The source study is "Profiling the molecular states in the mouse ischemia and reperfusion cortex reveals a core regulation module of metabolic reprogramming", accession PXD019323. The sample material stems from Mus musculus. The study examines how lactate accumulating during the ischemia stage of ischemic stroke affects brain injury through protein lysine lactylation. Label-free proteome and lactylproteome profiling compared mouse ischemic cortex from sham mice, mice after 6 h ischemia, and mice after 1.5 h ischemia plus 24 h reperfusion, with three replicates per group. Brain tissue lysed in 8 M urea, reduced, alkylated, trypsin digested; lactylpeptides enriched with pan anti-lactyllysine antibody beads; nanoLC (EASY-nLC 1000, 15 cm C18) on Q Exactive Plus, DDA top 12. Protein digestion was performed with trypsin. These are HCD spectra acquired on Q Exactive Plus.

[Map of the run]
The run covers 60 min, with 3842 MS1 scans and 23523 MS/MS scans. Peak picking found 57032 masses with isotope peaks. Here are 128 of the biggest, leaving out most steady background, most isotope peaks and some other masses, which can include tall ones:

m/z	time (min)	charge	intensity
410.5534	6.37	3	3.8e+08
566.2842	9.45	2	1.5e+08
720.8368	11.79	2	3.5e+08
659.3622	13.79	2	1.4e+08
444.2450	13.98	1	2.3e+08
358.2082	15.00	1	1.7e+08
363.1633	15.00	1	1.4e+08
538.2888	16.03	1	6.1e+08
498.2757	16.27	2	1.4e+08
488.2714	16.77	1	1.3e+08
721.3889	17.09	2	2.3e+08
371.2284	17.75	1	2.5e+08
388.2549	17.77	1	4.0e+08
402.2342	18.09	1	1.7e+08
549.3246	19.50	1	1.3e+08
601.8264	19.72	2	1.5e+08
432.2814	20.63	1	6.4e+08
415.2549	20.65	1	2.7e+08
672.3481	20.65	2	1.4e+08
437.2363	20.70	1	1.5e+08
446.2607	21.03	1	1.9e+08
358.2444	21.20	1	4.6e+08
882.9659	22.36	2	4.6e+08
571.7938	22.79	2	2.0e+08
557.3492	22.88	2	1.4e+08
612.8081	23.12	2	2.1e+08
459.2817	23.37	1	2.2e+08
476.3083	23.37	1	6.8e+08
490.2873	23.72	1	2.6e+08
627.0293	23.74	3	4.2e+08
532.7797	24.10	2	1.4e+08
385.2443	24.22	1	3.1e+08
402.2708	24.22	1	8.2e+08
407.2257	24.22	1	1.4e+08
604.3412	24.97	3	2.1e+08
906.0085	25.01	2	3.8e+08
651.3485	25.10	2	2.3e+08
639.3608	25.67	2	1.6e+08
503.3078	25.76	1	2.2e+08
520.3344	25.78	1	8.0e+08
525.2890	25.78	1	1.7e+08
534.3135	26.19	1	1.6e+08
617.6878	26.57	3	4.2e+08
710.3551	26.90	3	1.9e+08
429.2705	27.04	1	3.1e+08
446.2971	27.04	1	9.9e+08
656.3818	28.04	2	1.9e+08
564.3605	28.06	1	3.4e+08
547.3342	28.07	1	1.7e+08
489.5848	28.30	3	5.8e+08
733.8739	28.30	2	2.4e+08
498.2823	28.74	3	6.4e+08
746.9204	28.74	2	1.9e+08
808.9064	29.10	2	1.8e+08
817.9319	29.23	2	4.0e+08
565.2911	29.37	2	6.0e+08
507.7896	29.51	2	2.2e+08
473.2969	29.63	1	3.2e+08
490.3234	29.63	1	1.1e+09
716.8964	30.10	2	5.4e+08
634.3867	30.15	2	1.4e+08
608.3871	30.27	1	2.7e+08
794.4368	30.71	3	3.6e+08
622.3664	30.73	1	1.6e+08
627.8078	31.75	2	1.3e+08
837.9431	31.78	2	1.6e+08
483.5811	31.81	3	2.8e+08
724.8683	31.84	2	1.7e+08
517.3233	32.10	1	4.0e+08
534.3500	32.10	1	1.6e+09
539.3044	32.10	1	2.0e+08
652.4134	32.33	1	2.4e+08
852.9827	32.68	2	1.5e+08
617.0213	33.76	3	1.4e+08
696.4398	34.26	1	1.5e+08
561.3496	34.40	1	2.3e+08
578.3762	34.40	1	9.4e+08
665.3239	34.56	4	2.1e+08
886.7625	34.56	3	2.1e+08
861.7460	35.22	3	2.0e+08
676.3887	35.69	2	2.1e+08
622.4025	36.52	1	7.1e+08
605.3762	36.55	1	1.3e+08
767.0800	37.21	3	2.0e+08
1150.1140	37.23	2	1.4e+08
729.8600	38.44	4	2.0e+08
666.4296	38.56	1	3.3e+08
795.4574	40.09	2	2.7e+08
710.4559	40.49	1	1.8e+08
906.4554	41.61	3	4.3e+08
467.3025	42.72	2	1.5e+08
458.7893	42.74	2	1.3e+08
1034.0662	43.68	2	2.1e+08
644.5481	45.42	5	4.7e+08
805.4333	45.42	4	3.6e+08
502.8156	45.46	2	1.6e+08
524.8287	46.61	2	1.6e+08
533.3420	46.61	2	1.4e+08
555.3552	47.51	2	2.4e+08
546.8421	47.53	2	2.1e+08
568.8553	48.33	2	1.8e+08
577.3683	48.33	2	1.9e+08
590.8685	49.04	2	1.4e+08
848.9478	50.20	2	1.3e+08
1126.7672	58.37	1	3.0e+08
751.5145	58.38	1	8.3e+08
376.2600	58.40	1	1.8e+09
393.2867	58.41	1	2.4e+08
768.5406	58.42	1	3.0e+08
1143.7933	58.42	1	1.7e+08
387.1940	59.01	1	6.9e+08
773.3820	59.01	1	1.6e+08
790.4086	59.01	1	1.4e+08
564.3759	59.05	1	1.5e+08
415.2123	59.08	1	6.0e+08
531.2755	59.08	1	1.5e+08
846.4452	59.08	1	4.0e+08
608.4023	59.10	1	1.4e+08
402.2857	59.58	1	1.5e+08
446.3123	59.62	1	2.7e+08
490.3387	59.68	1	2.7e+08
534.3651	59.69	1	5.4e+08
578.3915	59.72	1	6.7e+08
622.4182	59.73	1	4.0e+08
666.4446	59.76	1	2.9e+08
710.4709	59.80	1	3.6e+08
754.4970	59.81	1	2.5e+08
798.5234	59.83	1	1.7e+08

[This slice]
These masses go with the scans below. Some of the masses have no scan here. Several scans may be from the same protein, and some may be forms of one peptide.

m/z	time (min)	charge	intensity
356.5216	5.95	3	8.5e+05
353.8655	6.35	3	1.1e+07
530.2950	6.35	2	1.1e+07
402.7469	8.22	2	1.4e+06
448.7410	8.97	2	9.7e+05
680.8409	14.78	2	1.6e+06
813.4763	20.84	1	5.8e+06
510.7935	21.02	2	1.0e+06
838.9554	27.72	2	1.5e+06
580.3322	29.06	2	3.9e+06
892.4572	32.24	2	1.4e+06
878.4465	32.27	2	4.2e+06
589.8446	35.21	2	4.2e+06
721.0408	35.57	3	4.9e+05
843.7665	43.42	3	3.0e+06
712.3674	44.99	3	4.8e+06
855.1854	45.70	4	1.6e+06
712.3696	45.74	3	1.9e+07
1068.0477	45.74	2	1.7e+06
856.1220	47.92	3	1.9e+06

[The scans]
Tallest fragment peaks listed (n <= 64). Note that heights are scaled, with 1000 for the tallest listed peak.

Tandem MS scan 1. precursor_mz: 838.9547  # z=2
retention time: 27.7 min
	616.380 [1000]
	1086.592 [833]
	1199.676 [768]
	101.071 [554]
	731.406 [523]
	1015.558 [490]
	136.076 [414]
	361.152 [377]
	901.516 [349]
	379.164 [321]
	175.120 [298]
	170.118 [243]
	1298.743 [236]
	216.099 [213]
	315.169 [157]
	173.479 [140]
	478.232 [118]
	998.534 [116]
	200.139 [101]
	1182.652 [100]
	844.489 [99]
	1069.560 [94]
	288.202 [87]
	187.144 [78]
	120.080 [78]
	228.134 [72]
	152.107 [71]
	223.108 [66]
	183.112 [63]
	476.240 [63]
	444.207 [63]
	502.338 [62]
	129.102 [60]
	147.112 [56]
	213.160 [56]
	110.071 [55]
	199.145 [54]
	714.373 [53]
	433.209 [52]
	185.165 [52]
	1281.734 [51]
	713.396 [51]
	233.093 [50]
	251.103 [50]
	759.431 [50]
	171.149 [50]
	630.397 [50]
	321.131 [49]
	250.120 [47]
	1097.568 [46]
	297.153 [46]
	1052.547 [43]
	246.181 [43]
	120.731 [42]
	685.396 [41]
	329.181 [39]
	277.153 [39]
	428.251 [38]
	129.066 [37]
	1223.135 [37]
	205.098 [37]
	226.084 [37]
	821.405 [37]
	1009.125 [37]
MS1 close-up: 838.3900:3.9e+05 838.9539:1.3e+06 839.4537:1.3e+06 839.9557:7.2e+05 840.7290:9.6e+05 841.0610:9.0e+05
Fragment assignments: 175.120 = y1 +R, 288.202 = y2 +L, 502.338 = y3 +K(+86.04), 616.380 = y4 +N, 731.406 = y5 +D, 844.489 = y6 +L, 901.516 = y7 +G, 1015.558 = y8 +N, 1086.592 = y9 +A, 1199.676 = y10 +L, 1298.743 = y11 +V, 251.103 = b2 +YS, 379.164 = b3 +Q, 478.232 = b4 +V, 713.396 = y5-18, 714.373 = y5-17, 998.534 = y8-17, 1069.560 = y9-17, 1182.652 = y10-17, 1281.734 = y11-17, 233.093 = b2-18, 361.152 = b3-18, 223.108 = a2, 185.165 = VL-28 internal, 200.139 = QV-28 internal, 213.160 = VL internal, 216.099 = SQ internal, 228.134 = QV internal, 315.169 = SQV internal, 329.181 = NK(+86.04) internal, 428.251 = SQVL internal, 444.207 = DNK(+86.04) internal, 101.071 = imm Q, 136.076 = imm Y
Leading candidate: YSQVLANGLDNK(+86.04)LR, probability 0.90
Source protein: Small ribosomal subunit protein uS13 (Rps18, P62270)

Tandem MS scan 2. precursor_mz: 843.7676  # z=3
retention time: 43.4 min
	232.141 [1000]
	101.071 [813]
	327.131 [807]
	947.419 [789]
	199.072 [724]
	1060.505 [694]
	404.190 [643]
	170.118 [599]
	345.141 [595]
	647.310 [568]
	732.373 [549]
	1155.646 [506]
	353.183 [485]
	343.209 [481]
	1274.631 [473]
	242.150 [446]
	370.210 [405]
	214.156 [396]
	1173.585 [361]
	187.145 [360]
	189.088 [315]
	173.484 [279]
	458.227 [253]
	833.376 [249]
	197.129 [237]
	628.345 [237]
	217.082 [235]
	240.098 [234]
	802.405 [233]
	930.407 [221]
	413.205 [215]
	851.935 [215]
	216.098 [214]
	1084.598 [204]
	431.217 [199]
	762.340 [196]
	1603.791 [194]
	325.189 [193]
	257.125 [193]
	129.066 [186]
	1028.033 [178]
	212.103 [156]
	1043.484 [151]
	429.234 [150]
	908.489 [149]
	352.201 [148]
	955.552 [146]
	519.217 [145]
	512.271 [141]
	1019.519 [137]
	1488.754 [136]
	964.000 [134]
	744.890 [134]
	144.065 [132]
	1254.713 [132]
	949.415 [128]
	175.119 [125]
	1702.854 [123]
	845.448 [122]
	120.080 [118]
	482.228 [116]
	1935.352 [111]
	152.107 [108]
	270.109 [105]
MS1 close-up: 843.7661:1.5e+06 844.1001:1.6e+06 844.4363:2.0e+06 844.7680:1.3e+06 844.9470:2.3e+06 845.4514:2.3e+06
Fragment assignments: 175.119 = y1 +R, 232.141 = y2 +G, 404.190 = y4 +GD, 519.217 = y5 +D, 647.310 = y6 +K, 762.340 = y7 +D, 833.376 = y8 +A, 947.419 = y9 +N, 1060.505 = y10 +I, 1173.585 = y11 +I, 1274.631 = y12 +T, 1488.754 = y13 +K(+86.04), 744.890 = y13(2+), 1603.791 = y14 +D, 802.405 = y14(2+), 1702.854 = y15 +V, 851.935 = y15(2+), 217.082 = b2 +DT, 345.141 = b3 +Q, 458.227 = b4 +L, 1043.484 = y10-17, 964.000 = y17-17(2+), 1028.033 = y18-17(2+), 199.072 = b2-18, 327.131 = b3-18, 189.088 = a2, 214.156 = QL-28 internal, 242.150 = QL internal, 257.125 = QQ internal, 370.210 = QLQ internal, 413.205 = DK(+86.04)T-18 internal, 429.234 = VDK(+86.04) internal, 431.217 = DK(+86.04)T internal, 101.071 = imm Q
Leading candidate: DTQLQQIVDK(+86.04)TIINADKDGDGR, probability 0.90
Source protein: Calcineurin subunit B type 1 (Ppp3r1, Q63810)

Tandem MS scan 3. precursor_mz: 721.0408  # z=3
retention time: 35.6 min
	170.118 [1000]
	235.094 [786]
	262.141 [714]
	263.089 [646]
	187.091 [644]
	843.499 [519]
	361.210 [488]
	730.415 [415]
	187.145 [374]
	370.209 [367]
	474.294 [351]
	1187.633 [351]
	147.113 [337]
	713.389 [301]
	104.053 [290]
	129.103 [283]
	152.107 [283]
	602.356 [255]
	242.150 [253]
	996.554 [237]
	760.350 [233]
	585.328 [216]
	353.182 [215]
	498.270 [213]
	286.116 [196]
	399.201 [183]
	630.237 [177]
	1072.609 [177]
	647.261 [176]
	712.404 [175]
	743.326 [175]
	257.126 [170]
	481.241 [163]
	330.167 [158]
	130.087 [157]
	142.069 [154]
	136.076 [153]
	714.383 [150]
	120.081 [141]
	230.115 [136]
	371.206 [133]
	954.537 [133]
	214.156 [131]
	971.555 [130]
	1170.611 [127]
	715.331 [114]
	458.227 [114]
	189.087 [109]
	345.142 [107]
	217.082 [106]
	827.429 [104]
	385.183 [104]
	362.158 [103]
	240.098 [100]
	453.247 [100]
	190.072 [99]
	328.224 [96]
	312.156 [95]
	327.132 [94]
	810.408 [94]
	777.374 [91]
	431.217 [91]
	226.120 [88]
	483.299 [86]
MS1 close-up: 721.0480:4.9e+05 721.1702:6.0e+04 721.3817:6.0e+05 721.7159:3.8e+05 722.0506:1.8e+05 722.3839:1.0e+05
Fragment assignments: 147.113 = y1 +K, 262.141 = y2 +D, 361.210 = y3 +V, 474.294 = y4 +I, 602.356 = y5 +Q, 730.415 = y6 +Q, 843.499 = y7 +L, 971.555 = y8 +Q, 1072.609 = y9 +T, 1187.633 = y10 +D, 263.089 = b2 +MM, 362.158 = b3 +V, 647.261 = b6 +GNN, 760.350 = b7 +L, 129.103 = y1-18, 130.087 = y1-17, 585.328 = y5-17, 712.404 = y6-18, 713.389 = y6-17, 954.537 = y8-17, 1170.611 = y10-17, 630.237 = b6-17, 743.326 = b7-17, 235.094 = a2, 189.087 = DT-28 internal, 214.156 = QL-28 internal, 217.082 = DT internal, 230.115 = TQ internal, 242.150 = QL internal, 257.126 = QQ internal, 286.116 = GNN internal, 327.132 = DTQ-18 internal, 328.224 = LK(+86.04) internal, 330.167 = K(+86.04)D internal, 345.142 = DTQ internal, 370.209 = QLQ internal, 385.183 = VGNN internal, 399.201 = GNNL internal, 431.217 = K(+86.04)DT internal, 458.227 = DTQL internal, 498.270 = QLQQ internal, 104.053 = imm M
Leading candidate: MMVGNNLK(+86.04)DTQLQQIVDK, probability 0.90
Source protein: Calcineurin subunit B type 1 (Ppp3r1, Q63810)

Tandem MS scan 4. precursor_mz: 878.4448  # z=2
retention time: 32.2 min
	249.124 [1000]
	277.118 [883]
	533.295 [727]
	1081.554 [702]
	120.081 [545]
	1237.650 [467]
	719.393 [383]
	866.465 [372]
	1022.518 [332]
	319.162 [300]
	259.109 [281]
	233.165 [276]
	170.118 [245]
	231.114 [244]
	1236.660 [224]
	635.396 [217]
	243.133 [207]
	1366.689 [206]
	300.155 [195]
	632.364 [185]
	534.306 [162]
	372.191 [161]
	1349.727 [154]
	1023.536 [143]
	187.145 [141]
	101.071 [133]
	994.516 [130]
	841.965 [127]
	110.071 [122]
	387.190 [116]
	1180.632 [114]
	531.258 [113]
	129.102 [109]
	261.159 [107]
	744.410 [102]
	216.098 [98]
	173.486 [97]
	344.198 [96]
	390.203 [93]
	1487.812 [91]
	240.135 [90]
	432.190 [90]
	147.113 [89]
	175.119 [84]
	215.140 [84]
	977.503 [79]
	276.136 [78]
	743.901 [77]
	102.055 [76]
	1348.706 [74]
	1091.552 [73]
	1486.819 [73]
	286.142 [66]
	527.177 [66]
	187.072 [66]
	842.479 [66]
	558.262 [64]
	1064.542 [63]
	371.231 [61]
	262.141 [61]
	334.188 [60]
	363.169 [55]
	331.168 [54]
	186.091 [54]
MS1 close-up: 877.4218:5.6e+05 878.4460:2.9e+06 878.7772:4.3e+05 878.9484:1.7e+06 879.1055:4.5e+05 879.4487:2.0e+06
Fragment assignments: 147.113 = y1 +K, 262.141 = y2 +D, 319.162 = y3 +G, 533.295 = y4 +K(+86.04), 632.364 = y5 +V, 719.393 = y6 +S, 866.465 = y7 +F, 994.516 = y8 +Q, 1081.554 = y9 +S, 1180.632 = y10 +V, 1237.650 = y11 +G, 1366.689 = y12 +E, 277.118 = b2 +EF, 390.203 = b3 +I, 129.102 = y1-18, 977.503 = y8-17, 259.109 = b2-18, 372.191 = b3-18, 558.262 = b5-18, 102.055 = a1, 249.124 = a2, 187.072 = EG internal, 215.140 = IE-28 internal, 216.098 = SQ internal, 233.165 = FI-28 internal, 243.133 = IE internal, 261.159 = FI internal, 276.136 = QF internal, 286.142 = EGV internal, 300.155 = IEG internal, 363.169 = SQF internal, 371.231 = VK(+86.04)G internal, 387.190 = K(+86.04)GD internal, 101.071 = imm Q, 120.081 = imm F
Leading candidate: EFIEGVSQFSVK(+86.04)GDK, probability 0.90
Source protein: Calcineurin subunit B type 1 (Ppp3r1, Q63810)

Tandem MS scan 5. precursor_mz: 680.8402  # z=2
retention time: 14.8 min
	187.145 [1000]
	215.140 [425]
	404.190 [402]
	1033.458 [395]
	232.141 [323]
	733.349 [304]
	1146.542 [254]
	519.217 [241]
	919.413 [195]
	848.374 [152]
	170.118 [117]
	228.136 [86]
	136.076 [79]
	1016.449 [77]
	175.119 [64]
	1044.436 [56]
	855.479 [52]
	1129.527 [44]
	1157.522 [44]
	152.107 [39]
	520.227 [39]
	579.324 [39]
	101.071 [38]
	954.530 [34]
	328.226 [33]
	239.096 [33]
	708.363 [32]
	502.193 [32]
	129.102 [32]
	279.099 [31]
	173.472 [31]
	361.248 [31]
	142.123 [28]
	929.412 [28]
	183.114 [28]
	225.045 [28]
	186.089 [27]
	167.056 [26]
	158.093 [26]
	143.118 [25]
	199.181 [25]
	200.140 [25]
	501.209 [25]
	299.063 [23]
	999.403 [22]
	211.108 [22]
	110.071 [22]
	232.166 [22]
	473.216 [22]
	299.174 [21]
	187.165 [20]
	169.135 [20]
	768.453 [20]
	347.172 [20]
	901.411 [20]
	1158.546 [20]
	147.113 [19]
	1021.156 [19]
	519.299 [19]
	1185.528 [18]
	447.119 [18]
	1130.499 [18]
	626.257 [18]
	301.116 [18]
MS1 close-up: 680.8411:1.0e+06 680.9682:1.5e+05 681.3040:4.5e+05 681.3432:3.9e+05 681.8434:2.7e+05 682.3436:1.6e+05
Relative to scan 2, this peptide measures about 1168.62 Da lighter. Shared peaks include that scan's y1, y2, y4 and y5.
Fragment assignments: 175.119 = y1 +R, 232.141 = y2 +G, 347.172 = y3 +D, 404.190 = y4 +G, 519.217 = y5 +D, 733.349 = y6 +K(+86.04), 848.374 = y7 +D, 919.413 = y8 +A, 1033.458 = y9 +N, 1146.542 = y10 +I, 215.140 = b2 +TI, 328.226 = b3 +I, 158.093 = y1-17, 501.209 = y5-18, 502.193 = y5-17, 901.411 = y8-18, 187.145 = a2, 186.089 = NA internal, 200.140 = IN-28 internal, 228.136 = IN internal, 299.174 = INA internal, 301.116 = NAD internal
Leading candidate: TIINADK(+86.04)DGDGR, probability 0.90
Source protein: Calcineurin subunit B type 1 (Ppp3r1, Q63810)

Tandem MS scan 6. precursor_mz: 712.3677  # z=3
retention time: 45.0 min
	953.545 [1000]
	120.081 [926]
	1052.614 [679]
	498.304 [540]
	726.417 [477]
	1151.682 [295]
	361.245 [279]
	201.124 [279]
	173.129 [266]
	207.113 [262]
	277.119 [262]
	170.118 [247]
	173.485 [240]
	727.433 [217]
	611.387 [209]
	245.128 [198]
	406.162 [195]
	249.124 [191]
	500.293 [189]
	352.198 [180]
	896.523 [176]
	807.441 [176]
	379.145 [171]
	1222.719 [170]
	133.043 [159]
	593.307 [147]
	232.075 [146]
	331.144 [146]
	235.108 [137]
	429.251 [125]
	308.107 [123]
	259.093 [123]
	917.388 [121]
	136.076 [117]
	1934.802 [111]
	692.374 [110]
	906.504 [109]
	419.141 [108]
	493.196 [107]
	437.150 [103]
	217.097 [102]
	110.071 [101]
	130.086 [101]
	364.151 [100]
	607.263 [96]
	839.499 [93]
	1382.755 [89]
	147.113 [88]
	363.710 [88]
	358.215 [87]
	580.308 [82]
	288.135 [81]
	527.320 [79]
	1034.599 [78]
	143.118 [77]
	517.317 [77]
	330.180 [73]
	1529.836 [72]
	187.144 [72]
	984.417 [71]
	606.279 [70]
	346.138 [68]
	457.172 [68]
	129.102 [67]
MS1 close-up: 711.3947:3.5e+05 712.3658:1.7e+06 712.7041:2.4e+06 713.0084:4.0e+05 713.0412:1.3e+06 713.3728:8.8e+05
Fragment assignments: 147.113 = y1 +K, 361.245 = y2 +K(+86.04), 498.304 = y3 +H, 611.387 = y4 +I, 726.417 = y5 +D, 363.710 = y5(2+), 839.499 = y6 +L, 896.523 = y7 +G, 953.545 = y8 +G, 1052.614 = y9 +V, 1151.682 = y10 +V, 1222.719 = y11 +A, 1382.755 = y12 +C(+57.02), 1529.836 = y13 +F, 201.124 = b2 +IS, 606.279 = b5 +FEE, 984.417 = b8 +FC(+57.02)A, 129.102 = y1-18, 130.086 = y1-17, 1034.599 = y9-18, 330.180 = b3-18, 173.129 = a2, 207.113 = SF-28 internal, 217.097 = SF-18 internal, 232.075 = C(+57.02)A internal, 235.108 = SF internal, 249.124 = FE-28 internal, 259.093 = EE internal, 277.119 = FE internal, 308.107 = FC(+57.02) internal, 331.144 = C(+57.02)AV internal, 346.138 = SFE-18 internal, 352.198 = HK(+86.04) internal, 364.151 = SFE internal, 379.145 = FC(+57.02)A internal, 406.162 = FEE internal, 419.141 = EFC(+57.02)-18 internal, 437.150 = EFC(+57.02) internal, 493.196 = SFEE internal, 580.308 = DIHK(+86.04) internal, 110.071 = imm H, 120.081 = imm F, 133.043 = imm C(cam)
Leading candidate: ISFEEFC(+57.02)AVVGGLDIHK(+86.04)K, probability 0.90
Source protein: Calcineurin subunit B type 1 (Ppp3r1, Q63810)

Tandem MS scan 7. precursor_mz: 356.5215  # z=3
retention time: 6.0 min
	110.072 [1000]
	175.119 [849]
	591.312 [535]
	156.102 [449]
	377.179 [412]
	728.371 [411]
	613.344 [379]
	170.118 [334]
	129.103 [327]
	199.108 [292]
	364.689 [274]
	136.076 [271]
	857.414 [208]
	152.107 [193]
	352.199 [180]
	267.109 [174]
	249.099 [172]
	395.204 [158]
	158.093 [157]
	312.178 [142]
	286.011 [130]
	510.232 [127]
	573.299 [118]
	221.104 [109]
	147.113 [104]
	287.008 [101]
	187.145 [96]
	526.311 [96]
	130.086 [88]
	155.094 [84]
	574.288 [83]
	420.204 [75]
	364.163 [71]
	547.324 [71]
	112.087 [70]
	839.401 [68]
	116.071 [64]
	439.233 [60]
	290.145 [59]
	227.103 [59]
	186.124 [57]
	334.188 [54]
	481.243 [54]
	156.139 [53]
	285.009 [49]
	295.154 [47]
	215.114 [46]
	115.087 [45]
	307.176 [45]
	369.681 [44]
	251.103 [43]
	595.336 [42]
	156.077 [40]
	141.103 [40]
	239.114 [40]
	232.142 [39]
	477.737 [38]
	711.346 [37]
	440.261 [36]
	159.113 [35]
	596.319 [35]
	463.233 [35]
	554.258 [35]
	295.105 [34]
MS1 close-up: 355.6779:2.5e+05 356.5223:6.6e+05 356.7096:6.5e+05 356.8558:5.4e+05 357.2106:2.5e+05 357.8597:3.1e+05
Fragment assignments: 175.119 = y1 +R, 290.145 = y2 +D, 377.179 = y3 +S, 591.312 = y4 +K(+86.04), 728.371 = y5 +H, 364.689 = y5(2+), 857.414 = y6 +E, 477.737 = y7(2+) +P, 158.093 = y1-17, 573.299 = y4-18, 574.288 = y4-17, 711.346 = y5-17, 839.401 = y6-18, 420.204 = y6-18(2+), 199.108 = PE-28 internal, 227.103 = PE internal, 239.114 = EH-28 internal, 249.099 = EH-18 internal, 267.109 = EH internal, 352.199 = HK(+86.04) internal, 364.163 = PEH internal, 439.233 = HK(+86.04)S internal, 463.233 = EHK(+86.04)-18 internal, 481.243 = EHK(+86.04) internal, 554.258 = HK(+86.04)SD internal, 110.072 = imm H, 112.087 = imm R-17
Leading candidate: IPEHK(+86.04)SDR, probability 0.90
Source protein: Tetratricopeptide repeat protein 7B (Ttc7b, E9Q6P5)

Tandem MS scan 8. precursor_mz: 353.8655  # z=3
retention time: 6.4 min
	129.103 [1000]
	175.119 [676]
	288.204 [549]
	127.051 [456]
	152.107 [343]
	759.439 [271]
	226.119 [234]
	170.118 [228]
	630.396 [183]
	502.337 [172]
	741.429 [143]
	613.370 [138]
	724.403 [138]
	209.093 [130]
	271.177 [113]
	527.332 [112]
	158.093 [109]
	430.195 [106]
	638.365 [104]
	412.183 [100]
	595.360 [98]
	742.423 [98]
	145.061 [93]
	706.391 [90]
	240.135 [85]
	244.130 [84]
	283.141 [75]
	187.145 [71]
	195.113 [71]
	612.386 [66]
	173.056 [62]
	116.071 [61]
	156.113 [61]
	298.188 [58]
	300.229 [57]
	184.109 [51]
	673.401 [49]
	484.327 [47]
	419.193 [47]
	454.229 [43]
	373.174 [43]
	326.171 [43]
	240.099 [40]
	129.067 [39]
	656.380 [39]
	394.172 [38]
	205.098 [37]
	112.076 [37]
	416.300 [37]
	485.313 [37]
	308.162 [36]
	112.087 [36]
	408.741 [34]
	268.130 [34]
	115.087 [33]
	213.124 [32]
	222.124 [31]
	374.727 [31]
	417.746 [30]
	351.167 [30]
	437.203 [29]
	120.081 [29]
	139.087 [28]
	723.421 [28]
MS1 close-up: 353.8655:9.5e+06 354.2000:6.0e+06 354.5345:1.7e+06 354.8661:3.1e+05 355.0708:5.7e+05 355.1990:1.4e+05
Fragment assignments: 175.119 = y1 +R, 288.204 = y2 +L, 502.337 = y3 +K(+86.04), 630.396 = y4 +Q, 759.439 = y5 +E, 173.056 = b2 +GD, 430.195 = b4 +KE, 158.093 = y1-17, 271.177 = y2-17, 484.327 = y3-18, 485.313 = y3-17, 612.386 = y4-18, 613.370 = y4-17, 741.429 = y5-18, 283.141 = b3-18, 412.183 = b4-18, 145.061 = a2, 373.174 = DKE internal, 112.087 = imm R-17
Leading candidate: GDKEQK(+86.04)LR, probability 0.90
Source protein: Calcineurin subunit B type 1 (Ppp3r1, Q63810)

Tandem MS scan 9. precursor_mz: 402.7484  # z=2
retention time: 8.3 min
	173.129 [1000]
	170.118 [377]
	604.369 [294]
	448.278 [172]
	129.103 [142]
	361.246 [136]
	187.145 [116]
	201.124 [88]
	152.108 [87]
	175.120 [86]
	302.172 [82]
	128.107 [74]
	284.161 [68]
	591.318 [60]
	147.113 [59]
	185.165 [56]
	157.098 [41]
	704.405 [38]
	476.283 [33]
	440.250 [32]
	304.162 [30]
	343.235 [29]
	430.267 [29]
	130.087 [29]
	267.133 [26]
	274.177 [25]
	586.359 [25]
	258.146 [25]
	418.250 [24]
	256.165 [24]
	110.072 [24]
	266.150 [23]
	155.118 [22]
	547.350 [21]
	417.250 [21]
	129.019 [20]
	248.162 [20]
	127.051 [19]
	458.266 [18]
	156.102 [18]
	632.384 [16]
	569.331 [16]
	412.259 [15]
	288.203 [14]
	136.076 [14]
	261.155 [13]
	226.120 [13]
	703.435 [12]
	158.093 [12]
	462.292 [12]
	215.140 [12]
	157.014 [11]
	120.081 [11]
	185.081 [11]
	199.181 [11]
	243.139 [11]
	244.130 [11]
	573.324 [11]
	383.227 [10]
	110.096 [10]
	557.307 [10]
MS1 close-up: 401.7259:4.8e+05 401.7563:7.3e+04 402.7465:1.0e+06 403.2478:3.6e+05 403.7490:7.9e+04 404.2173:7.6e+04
Fragment assignments: 147.113 = y1 +K, 361.246 = y2 +K(+86.04), 448.278 = y3 +S, 547.350 = y4 +V, 274.177 = y4(2+), 604.369 = y5 +G, 703.435 = y6 +V, 201.124 = b2 +TV, 258.146 = b3 +G, 129.103 = y1-18, 130.087 = y1-17, 343.235 = y2-18, 430.267 = y3-18, 586.359 = y5-18, 173.129 = a2, 157.098 = VG internal, 226.120 = GVS-18 internal, 244.130 = GVS internal, 256.165 = VGV internal, 284.161 = SK(+86.04)-18 internal, 302.172 = SK(+86.04) internal, 458.266 = GVSK(+86.04) internal
Leading candidate: TVGVSK(+86.04)K, probability 0.90
Source protein: Small ribosomal subunit protein uS13 (Rps18, P62270)

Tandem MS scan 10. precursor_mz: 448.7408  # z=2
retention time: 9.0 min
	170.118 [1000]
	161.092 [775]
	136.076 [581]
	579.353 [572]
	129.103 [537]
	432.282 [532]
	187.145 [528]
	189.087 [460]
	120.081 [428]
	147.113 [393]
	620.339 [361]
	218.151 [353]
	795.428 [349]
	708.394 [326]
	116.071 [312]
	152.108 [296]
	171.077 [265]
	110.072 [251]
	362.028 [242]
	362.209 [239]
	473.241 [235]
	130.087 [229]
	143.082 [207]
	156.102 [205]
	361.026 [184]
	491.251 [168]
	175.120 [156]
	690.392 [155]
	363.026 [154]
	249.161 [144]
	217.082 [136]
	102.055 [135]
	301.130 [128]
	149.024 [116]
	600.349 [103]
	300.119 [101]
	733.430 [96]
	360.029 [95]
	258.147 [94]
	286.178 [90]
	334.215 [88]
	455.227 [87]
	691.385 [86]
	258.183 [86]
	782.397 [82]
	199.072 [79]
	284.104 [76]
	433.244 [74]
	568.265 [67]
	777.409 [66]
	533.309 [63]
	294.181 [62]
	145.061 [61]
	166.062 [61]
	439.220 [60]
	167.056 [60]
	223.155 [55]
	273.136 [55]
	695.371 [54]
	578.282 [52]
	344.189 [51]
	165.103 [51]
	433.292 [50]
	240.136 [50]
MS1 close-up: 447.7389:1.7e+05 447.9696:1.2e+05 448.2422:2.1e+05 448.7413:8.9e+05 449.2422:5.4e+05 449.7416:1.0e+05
Fragment assignments: 147.113 = y1 +K, 218.151 = y2 +A, 432.282 = y3 +K(+86.04), 579.353 = y4 +F, 708.394 = y5 +E, 795.428 = y6 +S, 189.087 = b2 +TS, 129.103 = y1-18, 130.087 = y1-17, 777.409 = y6-18, 171.077 = b2-18, 300.119 = b3-18, 161.092 = a2, 433.244 = FK(+86.04)A internal, 473.241 = EFK(+86.04)-18 internal, 491.251 = EFK(+86.04) internal, 578.282 = SEFK(+86.04) internal, 102.055 = imm E, 120.081 = imm F
Leading candidate: TSEFK(+86.04)AK, probability 0.90
Source protein: Tetratricopeptide repeat protein 7B (Ttc7b, E9Q6P5)

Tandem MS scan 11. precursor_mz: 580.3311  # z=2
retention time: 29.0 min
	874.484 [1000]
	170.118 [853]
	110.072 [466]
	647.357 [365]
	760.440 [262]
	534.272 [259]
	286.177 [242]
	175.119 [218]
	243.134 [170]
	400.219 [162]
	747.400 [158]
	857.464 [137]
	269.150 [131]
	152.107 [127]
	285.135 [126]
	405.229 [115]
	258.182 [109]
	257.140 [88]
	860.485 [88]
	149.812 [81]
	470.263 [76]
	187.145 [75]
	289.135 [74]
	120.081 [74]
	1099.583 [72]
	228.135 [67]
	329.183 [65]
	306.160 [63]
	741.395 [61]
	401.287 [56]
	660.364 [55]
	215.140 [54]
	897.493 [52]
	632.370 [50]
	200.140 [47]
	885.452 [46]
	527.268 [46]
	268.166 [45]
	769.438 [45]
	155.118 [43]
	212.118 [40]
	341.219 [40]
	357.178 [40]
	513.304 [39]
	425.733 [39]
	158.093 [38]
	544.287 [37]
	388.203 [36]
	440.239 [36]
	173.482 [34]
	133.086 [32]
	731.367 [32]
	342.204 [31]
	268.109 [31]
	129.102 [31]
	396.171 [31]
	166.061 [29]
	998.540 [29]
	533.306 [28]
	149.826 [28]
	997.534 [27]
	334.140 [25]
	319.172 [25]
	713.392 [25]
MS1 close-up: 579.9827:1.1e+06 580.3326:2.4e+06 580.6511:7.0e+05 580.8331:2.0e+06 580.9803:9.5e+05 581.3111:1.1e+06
Fragment assignments: 175.119 = y1 +R, 306.160 = y2 +M, 405.229 = y3 +V, 534.272 = y4 +E, 647.357 = y5 +I, 760.440 = y6 +L, 874.484 = y7 +N, 286.177 = b2 +AK(+86.04), 400.219 = b3 +N, 513.304 = b4 +L, 158.093 = y1-17, 289.135 = y2-17, 388.203 = y3-17, 857.464 = y7-17, 268.166 = b2-18, 269.150 = b2-17, 258.182 = a2, 200.140 = NL-28 internal, 215.140 = IE-28 internal, 228.135 = NL internal, 243.134 = IE internal, 329.183 = K(+86.04)N internal, 341.219 = NLI internal, 342.204 = IEV internal, 470.263 = NLIE internal
Leading candidate: AK(+86.04)NLIEVMR, probability 0.90
Source protein: Sorting and assembly machinery component 50 homolog (Samm50, Q8BGH2)

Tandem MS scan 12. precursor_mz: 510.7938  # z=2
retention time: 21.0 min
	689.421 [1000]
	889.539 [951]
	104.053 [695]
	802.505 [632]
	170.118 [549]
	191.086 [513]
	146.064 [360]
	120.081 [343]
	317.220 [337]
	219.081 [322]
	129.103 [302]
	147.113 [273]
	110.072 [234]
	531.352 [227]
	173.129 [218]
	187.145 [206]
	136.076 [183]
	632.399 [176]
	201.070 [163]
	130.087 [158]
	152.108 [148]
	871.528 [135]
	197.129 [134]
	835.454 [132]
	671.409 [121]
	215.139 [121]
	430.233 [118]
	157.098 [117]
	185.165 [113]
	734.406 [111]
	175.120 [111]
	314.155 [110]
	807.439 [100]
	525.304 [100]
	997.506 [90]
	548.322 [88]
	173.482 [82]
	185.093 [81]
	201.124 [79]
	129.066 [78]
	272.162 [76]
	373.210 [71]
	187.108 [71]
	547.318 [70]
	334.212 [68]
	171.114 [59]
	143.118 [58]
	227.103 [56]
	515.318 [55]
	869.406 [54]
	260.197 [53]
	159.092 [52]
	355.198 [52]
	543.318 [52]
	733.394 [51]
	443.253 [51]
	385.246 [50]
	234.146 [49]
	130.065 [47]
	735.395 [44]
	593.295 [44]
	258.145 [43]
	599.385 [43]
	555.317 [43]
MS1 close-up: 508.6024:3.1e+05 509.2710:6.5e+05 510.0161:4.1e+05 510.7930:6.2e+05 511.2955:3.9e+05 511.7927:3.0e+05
Fragment assignments: 147.113 = y1 +K, 260.197 = y2 +L, 317.220 = y3 +G, 531.352 = y4 +K(+86.04), 632.399 = y5 +T, 689.421 = y6 +G, 802.505 = y7 +L, 889.539 = y8 +S, 219.081 = b2 +MS, 129.103 = y1-18, 130.087 = y1-17, 671.409 = y6-18, 871.528 = y8-18, 201.070 = b2-18, 314.155 = b3-18, 191.086 = a2, 143.118 = LG-28 internal, 171.114 = LG internal, 173.129 = SL-28 internal, 201.124 = SL internal, 258.145 = SLG internal, 272.162 = K(+86.04)G internal, 355.198 = GTK(+86.04)-18 internal, 373.210 = GTK(+86.04) internal, 385.246 = K(+86.04)GL internal, 430.233 = GTK(+86.04)G internal, 104.053 = imm M
Leading candidate: MSLGTK(+86.04)GLK, probability 0.90
Source protein: 182 kDa tankyrase-1-binding protein (Tnks1bp1, P58871)

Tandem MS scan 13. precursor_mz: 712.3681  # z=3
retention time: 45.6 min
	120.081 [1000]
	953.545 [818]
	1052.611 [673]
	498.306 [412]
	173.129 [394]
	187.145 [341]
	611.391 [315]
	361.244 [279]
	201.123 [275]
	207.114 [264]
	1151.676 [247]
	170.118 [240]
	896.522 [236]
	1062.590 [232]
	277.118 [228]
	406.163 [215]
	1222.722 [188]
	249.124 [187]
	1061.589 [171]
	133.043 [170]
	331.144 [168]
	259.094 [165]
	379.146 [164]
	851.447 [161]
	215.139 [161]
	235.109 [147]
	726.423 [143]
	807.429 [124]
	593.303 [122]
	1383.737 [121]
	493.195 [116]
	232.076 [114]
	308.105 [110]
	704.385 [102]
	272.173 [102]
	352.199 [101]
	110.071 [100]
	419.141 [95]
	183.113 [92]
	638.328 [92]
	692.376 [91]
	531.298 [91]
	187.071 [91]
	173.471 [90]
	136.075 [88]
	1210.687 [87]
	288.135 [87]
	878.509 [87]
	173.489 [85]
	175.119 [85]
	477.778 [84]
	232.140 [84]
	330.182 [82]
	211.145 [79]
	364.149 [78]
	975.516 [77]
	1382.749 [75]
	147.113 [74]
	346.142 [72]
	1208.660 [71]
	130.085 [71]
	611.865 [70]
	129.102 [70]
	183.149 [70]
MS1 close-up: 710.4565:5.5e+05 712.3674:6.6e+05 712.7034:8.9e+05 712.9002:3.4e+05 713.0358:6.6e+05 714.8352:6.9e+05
Same precursor as scan 6. The peaks in common include scan 6's y4, y5, y7, y8, y9, y10, y11 and y12.
Fragment assignments: 147.113 = y1 +K, 361.244 = y2 +K(+86.04), 498.306 = y3 +H, 611.391 = y4 +I, 726.423 = y5 +D, 896.522 = y7 +GL, 953.545 = y8 +G, 1052.611 = y9 +V, 1151.676 = y10 +V, 1222.722 = y11 +A, 611.865 = y11(2+), 1382.749 = y12 +C(+57.02), 201.123 = b2 +IS, 129.102 = y1-18, 130.085 = y1-17, 878.509 = y7-18, 183.113 = b2-18, 330.182 = b3-18, 173.129 = a2, 207.114 = SF-28 internal, 232.076 = C(+57.02)A internal, 235.109 = SF internal, 249.124 = FE-28 internal, 259.094 = EE internal, 277.118 = FE internal, 308.105 = FC(+57.02) internal, 331.144 = C(+57.02)AV internal, 346.142 = SFE-18 internal, 352.199 = HK(+86.04) internal, 364.149 = SFE internal, 379.146 = FC(+57.02)A internal, 406.163 = FEE internal, 493.195 = SFEE internal, 110.071 = imm H, 120.081 = imm F, 133.043 = imm C(cam)
Leading candidate: ISFEEFC(+57.02)AVVGGLDIHK(+86.04)K, probability 0.90
Source protein: Calcineurin subunit B type 1 (Ppp3r1, Q63810)

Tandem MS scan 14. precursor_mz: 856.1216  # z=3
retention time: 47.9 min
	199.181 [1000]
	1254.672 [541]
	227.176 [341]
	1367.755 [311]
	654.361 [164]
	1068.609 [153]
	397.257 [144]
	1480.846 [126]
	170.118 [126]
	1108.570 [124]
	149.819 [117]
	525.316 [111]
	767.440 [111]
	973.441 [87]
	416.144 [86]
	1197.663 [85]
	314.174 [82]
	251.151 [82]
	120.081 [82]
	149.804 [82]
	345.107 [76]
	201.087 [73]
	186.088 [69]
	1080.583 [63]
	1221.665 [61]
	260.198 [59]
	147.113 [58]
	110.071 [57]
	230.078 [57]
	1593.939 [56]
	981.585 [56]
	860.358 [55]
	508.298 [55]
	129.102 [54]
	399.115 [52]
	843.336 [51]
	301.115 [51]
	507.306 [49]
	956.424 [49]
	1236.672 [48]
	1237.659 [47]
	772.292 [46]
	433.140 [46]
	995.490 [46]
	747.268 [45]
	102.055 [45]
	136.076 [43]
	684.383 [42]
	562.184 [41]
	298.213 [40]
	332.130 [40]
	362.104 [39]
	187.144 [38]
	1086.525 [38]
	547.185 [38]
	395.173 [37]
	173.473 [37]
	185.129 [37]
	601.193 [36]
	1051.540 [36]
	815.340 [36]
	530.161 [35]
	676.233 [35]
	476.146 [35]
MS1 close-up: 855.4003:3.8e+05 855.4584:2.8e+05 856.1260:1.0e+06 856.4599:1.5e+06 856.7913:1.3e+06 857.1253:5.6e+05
Fragment assignments: 147.113 = y1 +K, 260.198 = y2 +L, 397.257 = y3 +H, 525.316 = y4 +Q, 654.361 = y5 +E, 767.440 = y6 +L, 981.585 = y7 +K(+86.04), 1068.609 = y8 +S, 1197.663 = y9 +E, 1254.672 = y10 +G, 1367.755 = y11 +L, 684.383 = y11(2+), 1480.846 = y12 +L, 1593.939 = y13 +L, 227.176 = b2 +LI, 298.213 = b3 +A, 973.441 = b9, 1086.525 = b10 +L, 129.102 = y1-18, 507.306 = y4-18, 1236.672 = y10-18, 1237.659 = y10-17, 199.181 = a2, 185.129 = IA internal, 186.088 = AN internal, 201.087 = AE internal, 230.078 = ND internal, 251.151 = HL internal, 301.115 = AND internal, 314.174 = AEL internal, 332.130 = MAE internal, 345.107 = NDD internal, 362.104 = DDM internal, 416.144 = ANDD internal, 433.140 = DDMA internal, 476.146 = NDDM internal, 102.055 = imm E, 110.071 = imm H
Leading candidate: LIANDDMAELLLGESK(+86.04)LEQHLK, probability 0.90
Source protein: Tetratricopeptide repeat protein 7B (Ttc7b, E9Q6P5)

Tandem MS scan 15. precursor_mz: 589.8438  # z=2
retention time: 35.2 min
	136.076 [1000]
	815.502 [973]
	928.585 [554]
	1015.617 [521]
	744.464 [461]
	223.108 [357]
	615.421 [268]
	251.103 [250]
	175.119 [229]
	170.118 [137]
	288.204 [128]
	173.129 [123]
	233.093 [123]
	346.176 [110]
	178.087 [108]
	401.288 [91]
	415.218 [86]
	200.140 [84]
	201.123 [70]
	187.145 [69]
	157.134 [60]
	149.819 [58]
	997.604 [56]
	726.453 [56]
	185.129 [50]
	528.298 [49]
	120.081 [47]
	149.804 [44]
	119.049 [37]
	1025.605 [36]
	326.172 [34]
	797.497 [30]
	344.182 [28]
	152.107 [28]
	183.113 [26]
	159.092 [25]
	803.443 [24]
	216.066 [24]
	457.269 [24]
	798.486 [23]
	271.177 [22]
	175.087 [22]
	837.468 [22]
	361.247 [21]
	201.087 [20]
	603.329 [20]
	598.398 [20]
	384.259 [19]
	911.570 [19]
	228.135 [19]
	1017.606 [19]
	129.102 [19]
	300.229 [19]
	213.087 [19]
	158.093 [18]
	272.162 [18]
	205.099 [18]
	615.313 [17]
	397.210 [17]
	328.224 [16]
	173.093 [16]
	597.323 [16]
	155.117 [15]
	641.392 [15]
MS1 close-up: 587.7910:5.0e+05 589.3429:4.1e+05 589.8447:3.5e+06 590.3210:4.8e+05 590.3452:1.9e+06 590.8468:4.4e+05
Fragment assignments: 175.119 = y1 +R, 288.204 = y2 +L, 401.288 = y3 +I, 615.421 = y4 +K(+86.04), 744.464 = y5 +E, 815.502 = y6 +A, 928.585 = y7 +L, 1015.617 = y8 +S, 251.103 = b2 +YS, 158.093 = y1-17, 271.177 = y2-17, 384.259 = y3-17, 598.398 = y4-17, 726.453 = y5-18, 797.497 = y6-18, 997.604 = y8-18, 233.093 = b2-18, 346.176 = b3-18, 223.108 = a2, 157.134 = LA-28 internal, 173.093 = AE-28 internal, 173.129 = SL-28 internal, 183.113 = SL-18 internal, 185.129 = LA internal, 201.087 = AE internal, 201.123 = SL internal, 272.162 = SLA internal, 300.229 = K(+86.04)I-28 internal, 326.172 = EK(+86.04)-18 internal, 328.224 = K(+86.04)I internal, 344.182 = EK(+86.04) internal, 397.210 = AEK(+86.04)-18 internal, 415.218 = AEK(+86.04) internal, 457.269 = EK(+86.04)I internal, 136.076 = imm Y
Leading candidate: YSLAEK(+86.04)ILR, probability 0.90
Source protein: Tetratricopeptide repeat protein 7B (Ttc7b, E9Q6P5)

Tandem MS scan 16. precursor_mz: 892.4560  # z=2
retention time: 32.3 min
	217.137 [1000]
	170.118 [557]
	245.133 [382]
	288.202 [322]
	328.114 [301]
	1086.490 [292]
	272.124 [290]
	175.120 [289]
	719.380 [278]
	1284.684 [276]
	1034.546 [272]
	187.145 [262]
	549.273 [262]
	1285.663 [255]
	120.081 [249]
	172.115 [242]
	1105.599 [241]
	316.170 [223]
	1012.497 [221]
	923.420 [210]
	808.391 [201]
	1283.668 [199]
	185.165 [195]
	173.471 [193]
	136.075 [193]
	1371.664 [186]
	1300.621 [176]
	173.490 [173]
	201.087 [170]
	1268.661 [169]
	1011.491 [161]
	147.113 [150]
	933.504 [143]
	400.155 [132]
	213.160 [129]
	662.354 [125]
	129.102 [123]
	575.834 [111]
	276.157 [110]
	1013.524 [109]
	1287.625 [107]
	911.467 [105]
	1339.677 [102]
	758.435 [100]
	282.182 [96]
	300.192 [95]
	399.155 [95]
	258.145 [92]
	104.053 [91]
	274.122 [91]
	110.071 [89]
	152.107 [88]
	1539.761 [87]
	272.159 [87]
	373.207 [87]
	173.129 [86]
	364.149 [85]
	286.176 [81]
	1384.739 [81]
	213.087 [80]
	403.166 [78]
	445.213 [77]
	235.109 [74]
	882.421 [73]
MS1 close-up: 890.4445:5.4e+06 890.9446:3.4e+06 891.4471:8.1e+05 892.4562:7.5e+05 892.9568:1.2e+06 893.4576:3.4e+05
Fragment assignments: 147.113 = y1 +K, 276.157 = y2 +E, 549.273 = y4 +C(+57.02)L, 662.354 = y5 +L, 719.380 = y6 +G, 933.504 = y7 +K(+86.04), 1105.599 = y9 +AT, 1268.661 = y10 +Y, 1539.761 = y13 +AEA, 245.133 = b2 +MI, 316.170 = b3 +A, 445.213 = b4 +E, 129.102 = y1-18, 258.145 = y2-18, 217.137 = a2, 272.124 = AEA internal, 364.149 = EAY internal, 373.207 = TK(+86.04)G internal, 403.166 = C(+57.02)LE internal, 104.053 = imm M, 136.075 = imm Y
Leading candidate: MIAEAYATK(+86.04)GLC(+57.02)LEK, probability 0.90
Source protein: Tetratricopeptide repeat protein 7B (Ttc7b, E9Q6P5)

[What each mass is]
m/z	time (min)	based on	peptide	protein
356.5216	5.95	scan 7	IPEHK(+86.04)SDR	Ttc7b
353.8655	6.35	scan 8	GDKEQK(+86.04)LR	Ppp3r1
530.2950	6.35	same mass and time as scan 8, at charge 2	GDKEQK(+86.04)LR	Ppp3r1
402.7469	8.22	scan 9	TVGVSK(+86.04)K	Rps18
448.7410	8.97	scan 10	TSEFK(+86.04)AK	Ttc7b
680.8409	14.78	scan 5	TIINADK(+86.04)DGDGR	Ppp3r1
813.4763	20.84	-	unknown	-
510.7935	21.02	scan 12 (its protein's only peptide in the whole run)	MSLGTK(+86.04)GLK	Tnks1bp1 (rests on one peptide)
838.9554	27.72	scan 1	YSQVLANGLDNK(+86.04)LR	Rps18
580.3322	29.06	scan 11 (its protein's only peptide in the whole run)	AK(+86.04)NLIEVMR	Samm50 (rests on one peptide)
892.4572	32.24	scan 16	MIAEAYATK(+86.04)GLC(+57.02)LEK	Ttc7b
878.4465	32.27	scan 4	EFIEGVSQFSVK(+86.04)GDK	Ppp3r1
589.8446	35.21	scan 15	YSLAEK(+86.04)ILR	Ttc7b
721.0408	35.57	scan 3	MMVGNNLK(+86.04)DTQLQQIVDK	Ppp3r1
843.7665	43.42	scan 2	DTQLQQIVDK(+86.04)TIINADKDGDGR	Ppp3r1
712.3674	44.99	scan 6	ISFEEFC(+57.02)AVVGGLDIHK(+86.04)K	Ppp3r1
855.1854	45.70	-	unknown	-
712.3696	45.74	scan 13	ISFEEFC(+57.02)AVVGGLDIHK(+86.04)K	Ppp3r1
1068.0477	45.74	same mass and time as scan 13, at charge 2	ISFEEFC(+57.02)AVVGGLDIHK(+86.04)K	Ppp3r1
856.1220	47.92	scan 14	LIANDDMAELLLGESK(+86.04)LEQHLK	Ttc7b

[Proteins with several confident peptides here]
- Scans 1 and 9: 2 peptides of Small ribosomal subunit protein uS13 (Rps18, P62270). These scans cover residues 95-108 and 145-151 of its 152 residues.
- Scans 2, 3, 4, 5, 6, 8 and 13: 6 peptides of Calcineurin subunit B type 1 (Ppp3r1, Q63810). These scans cover residues 74-93 and 118-165 of its 170 residues.
- Scans 7, 10, 14, 15 and 16: 5 peptides of Tetratricopeptide repeat protein 7B (Ttc7b, E9Q6P5). These scans cover residues 37-58, 140-154, 348-355, 465-471 and 780-788 of its 843 residues.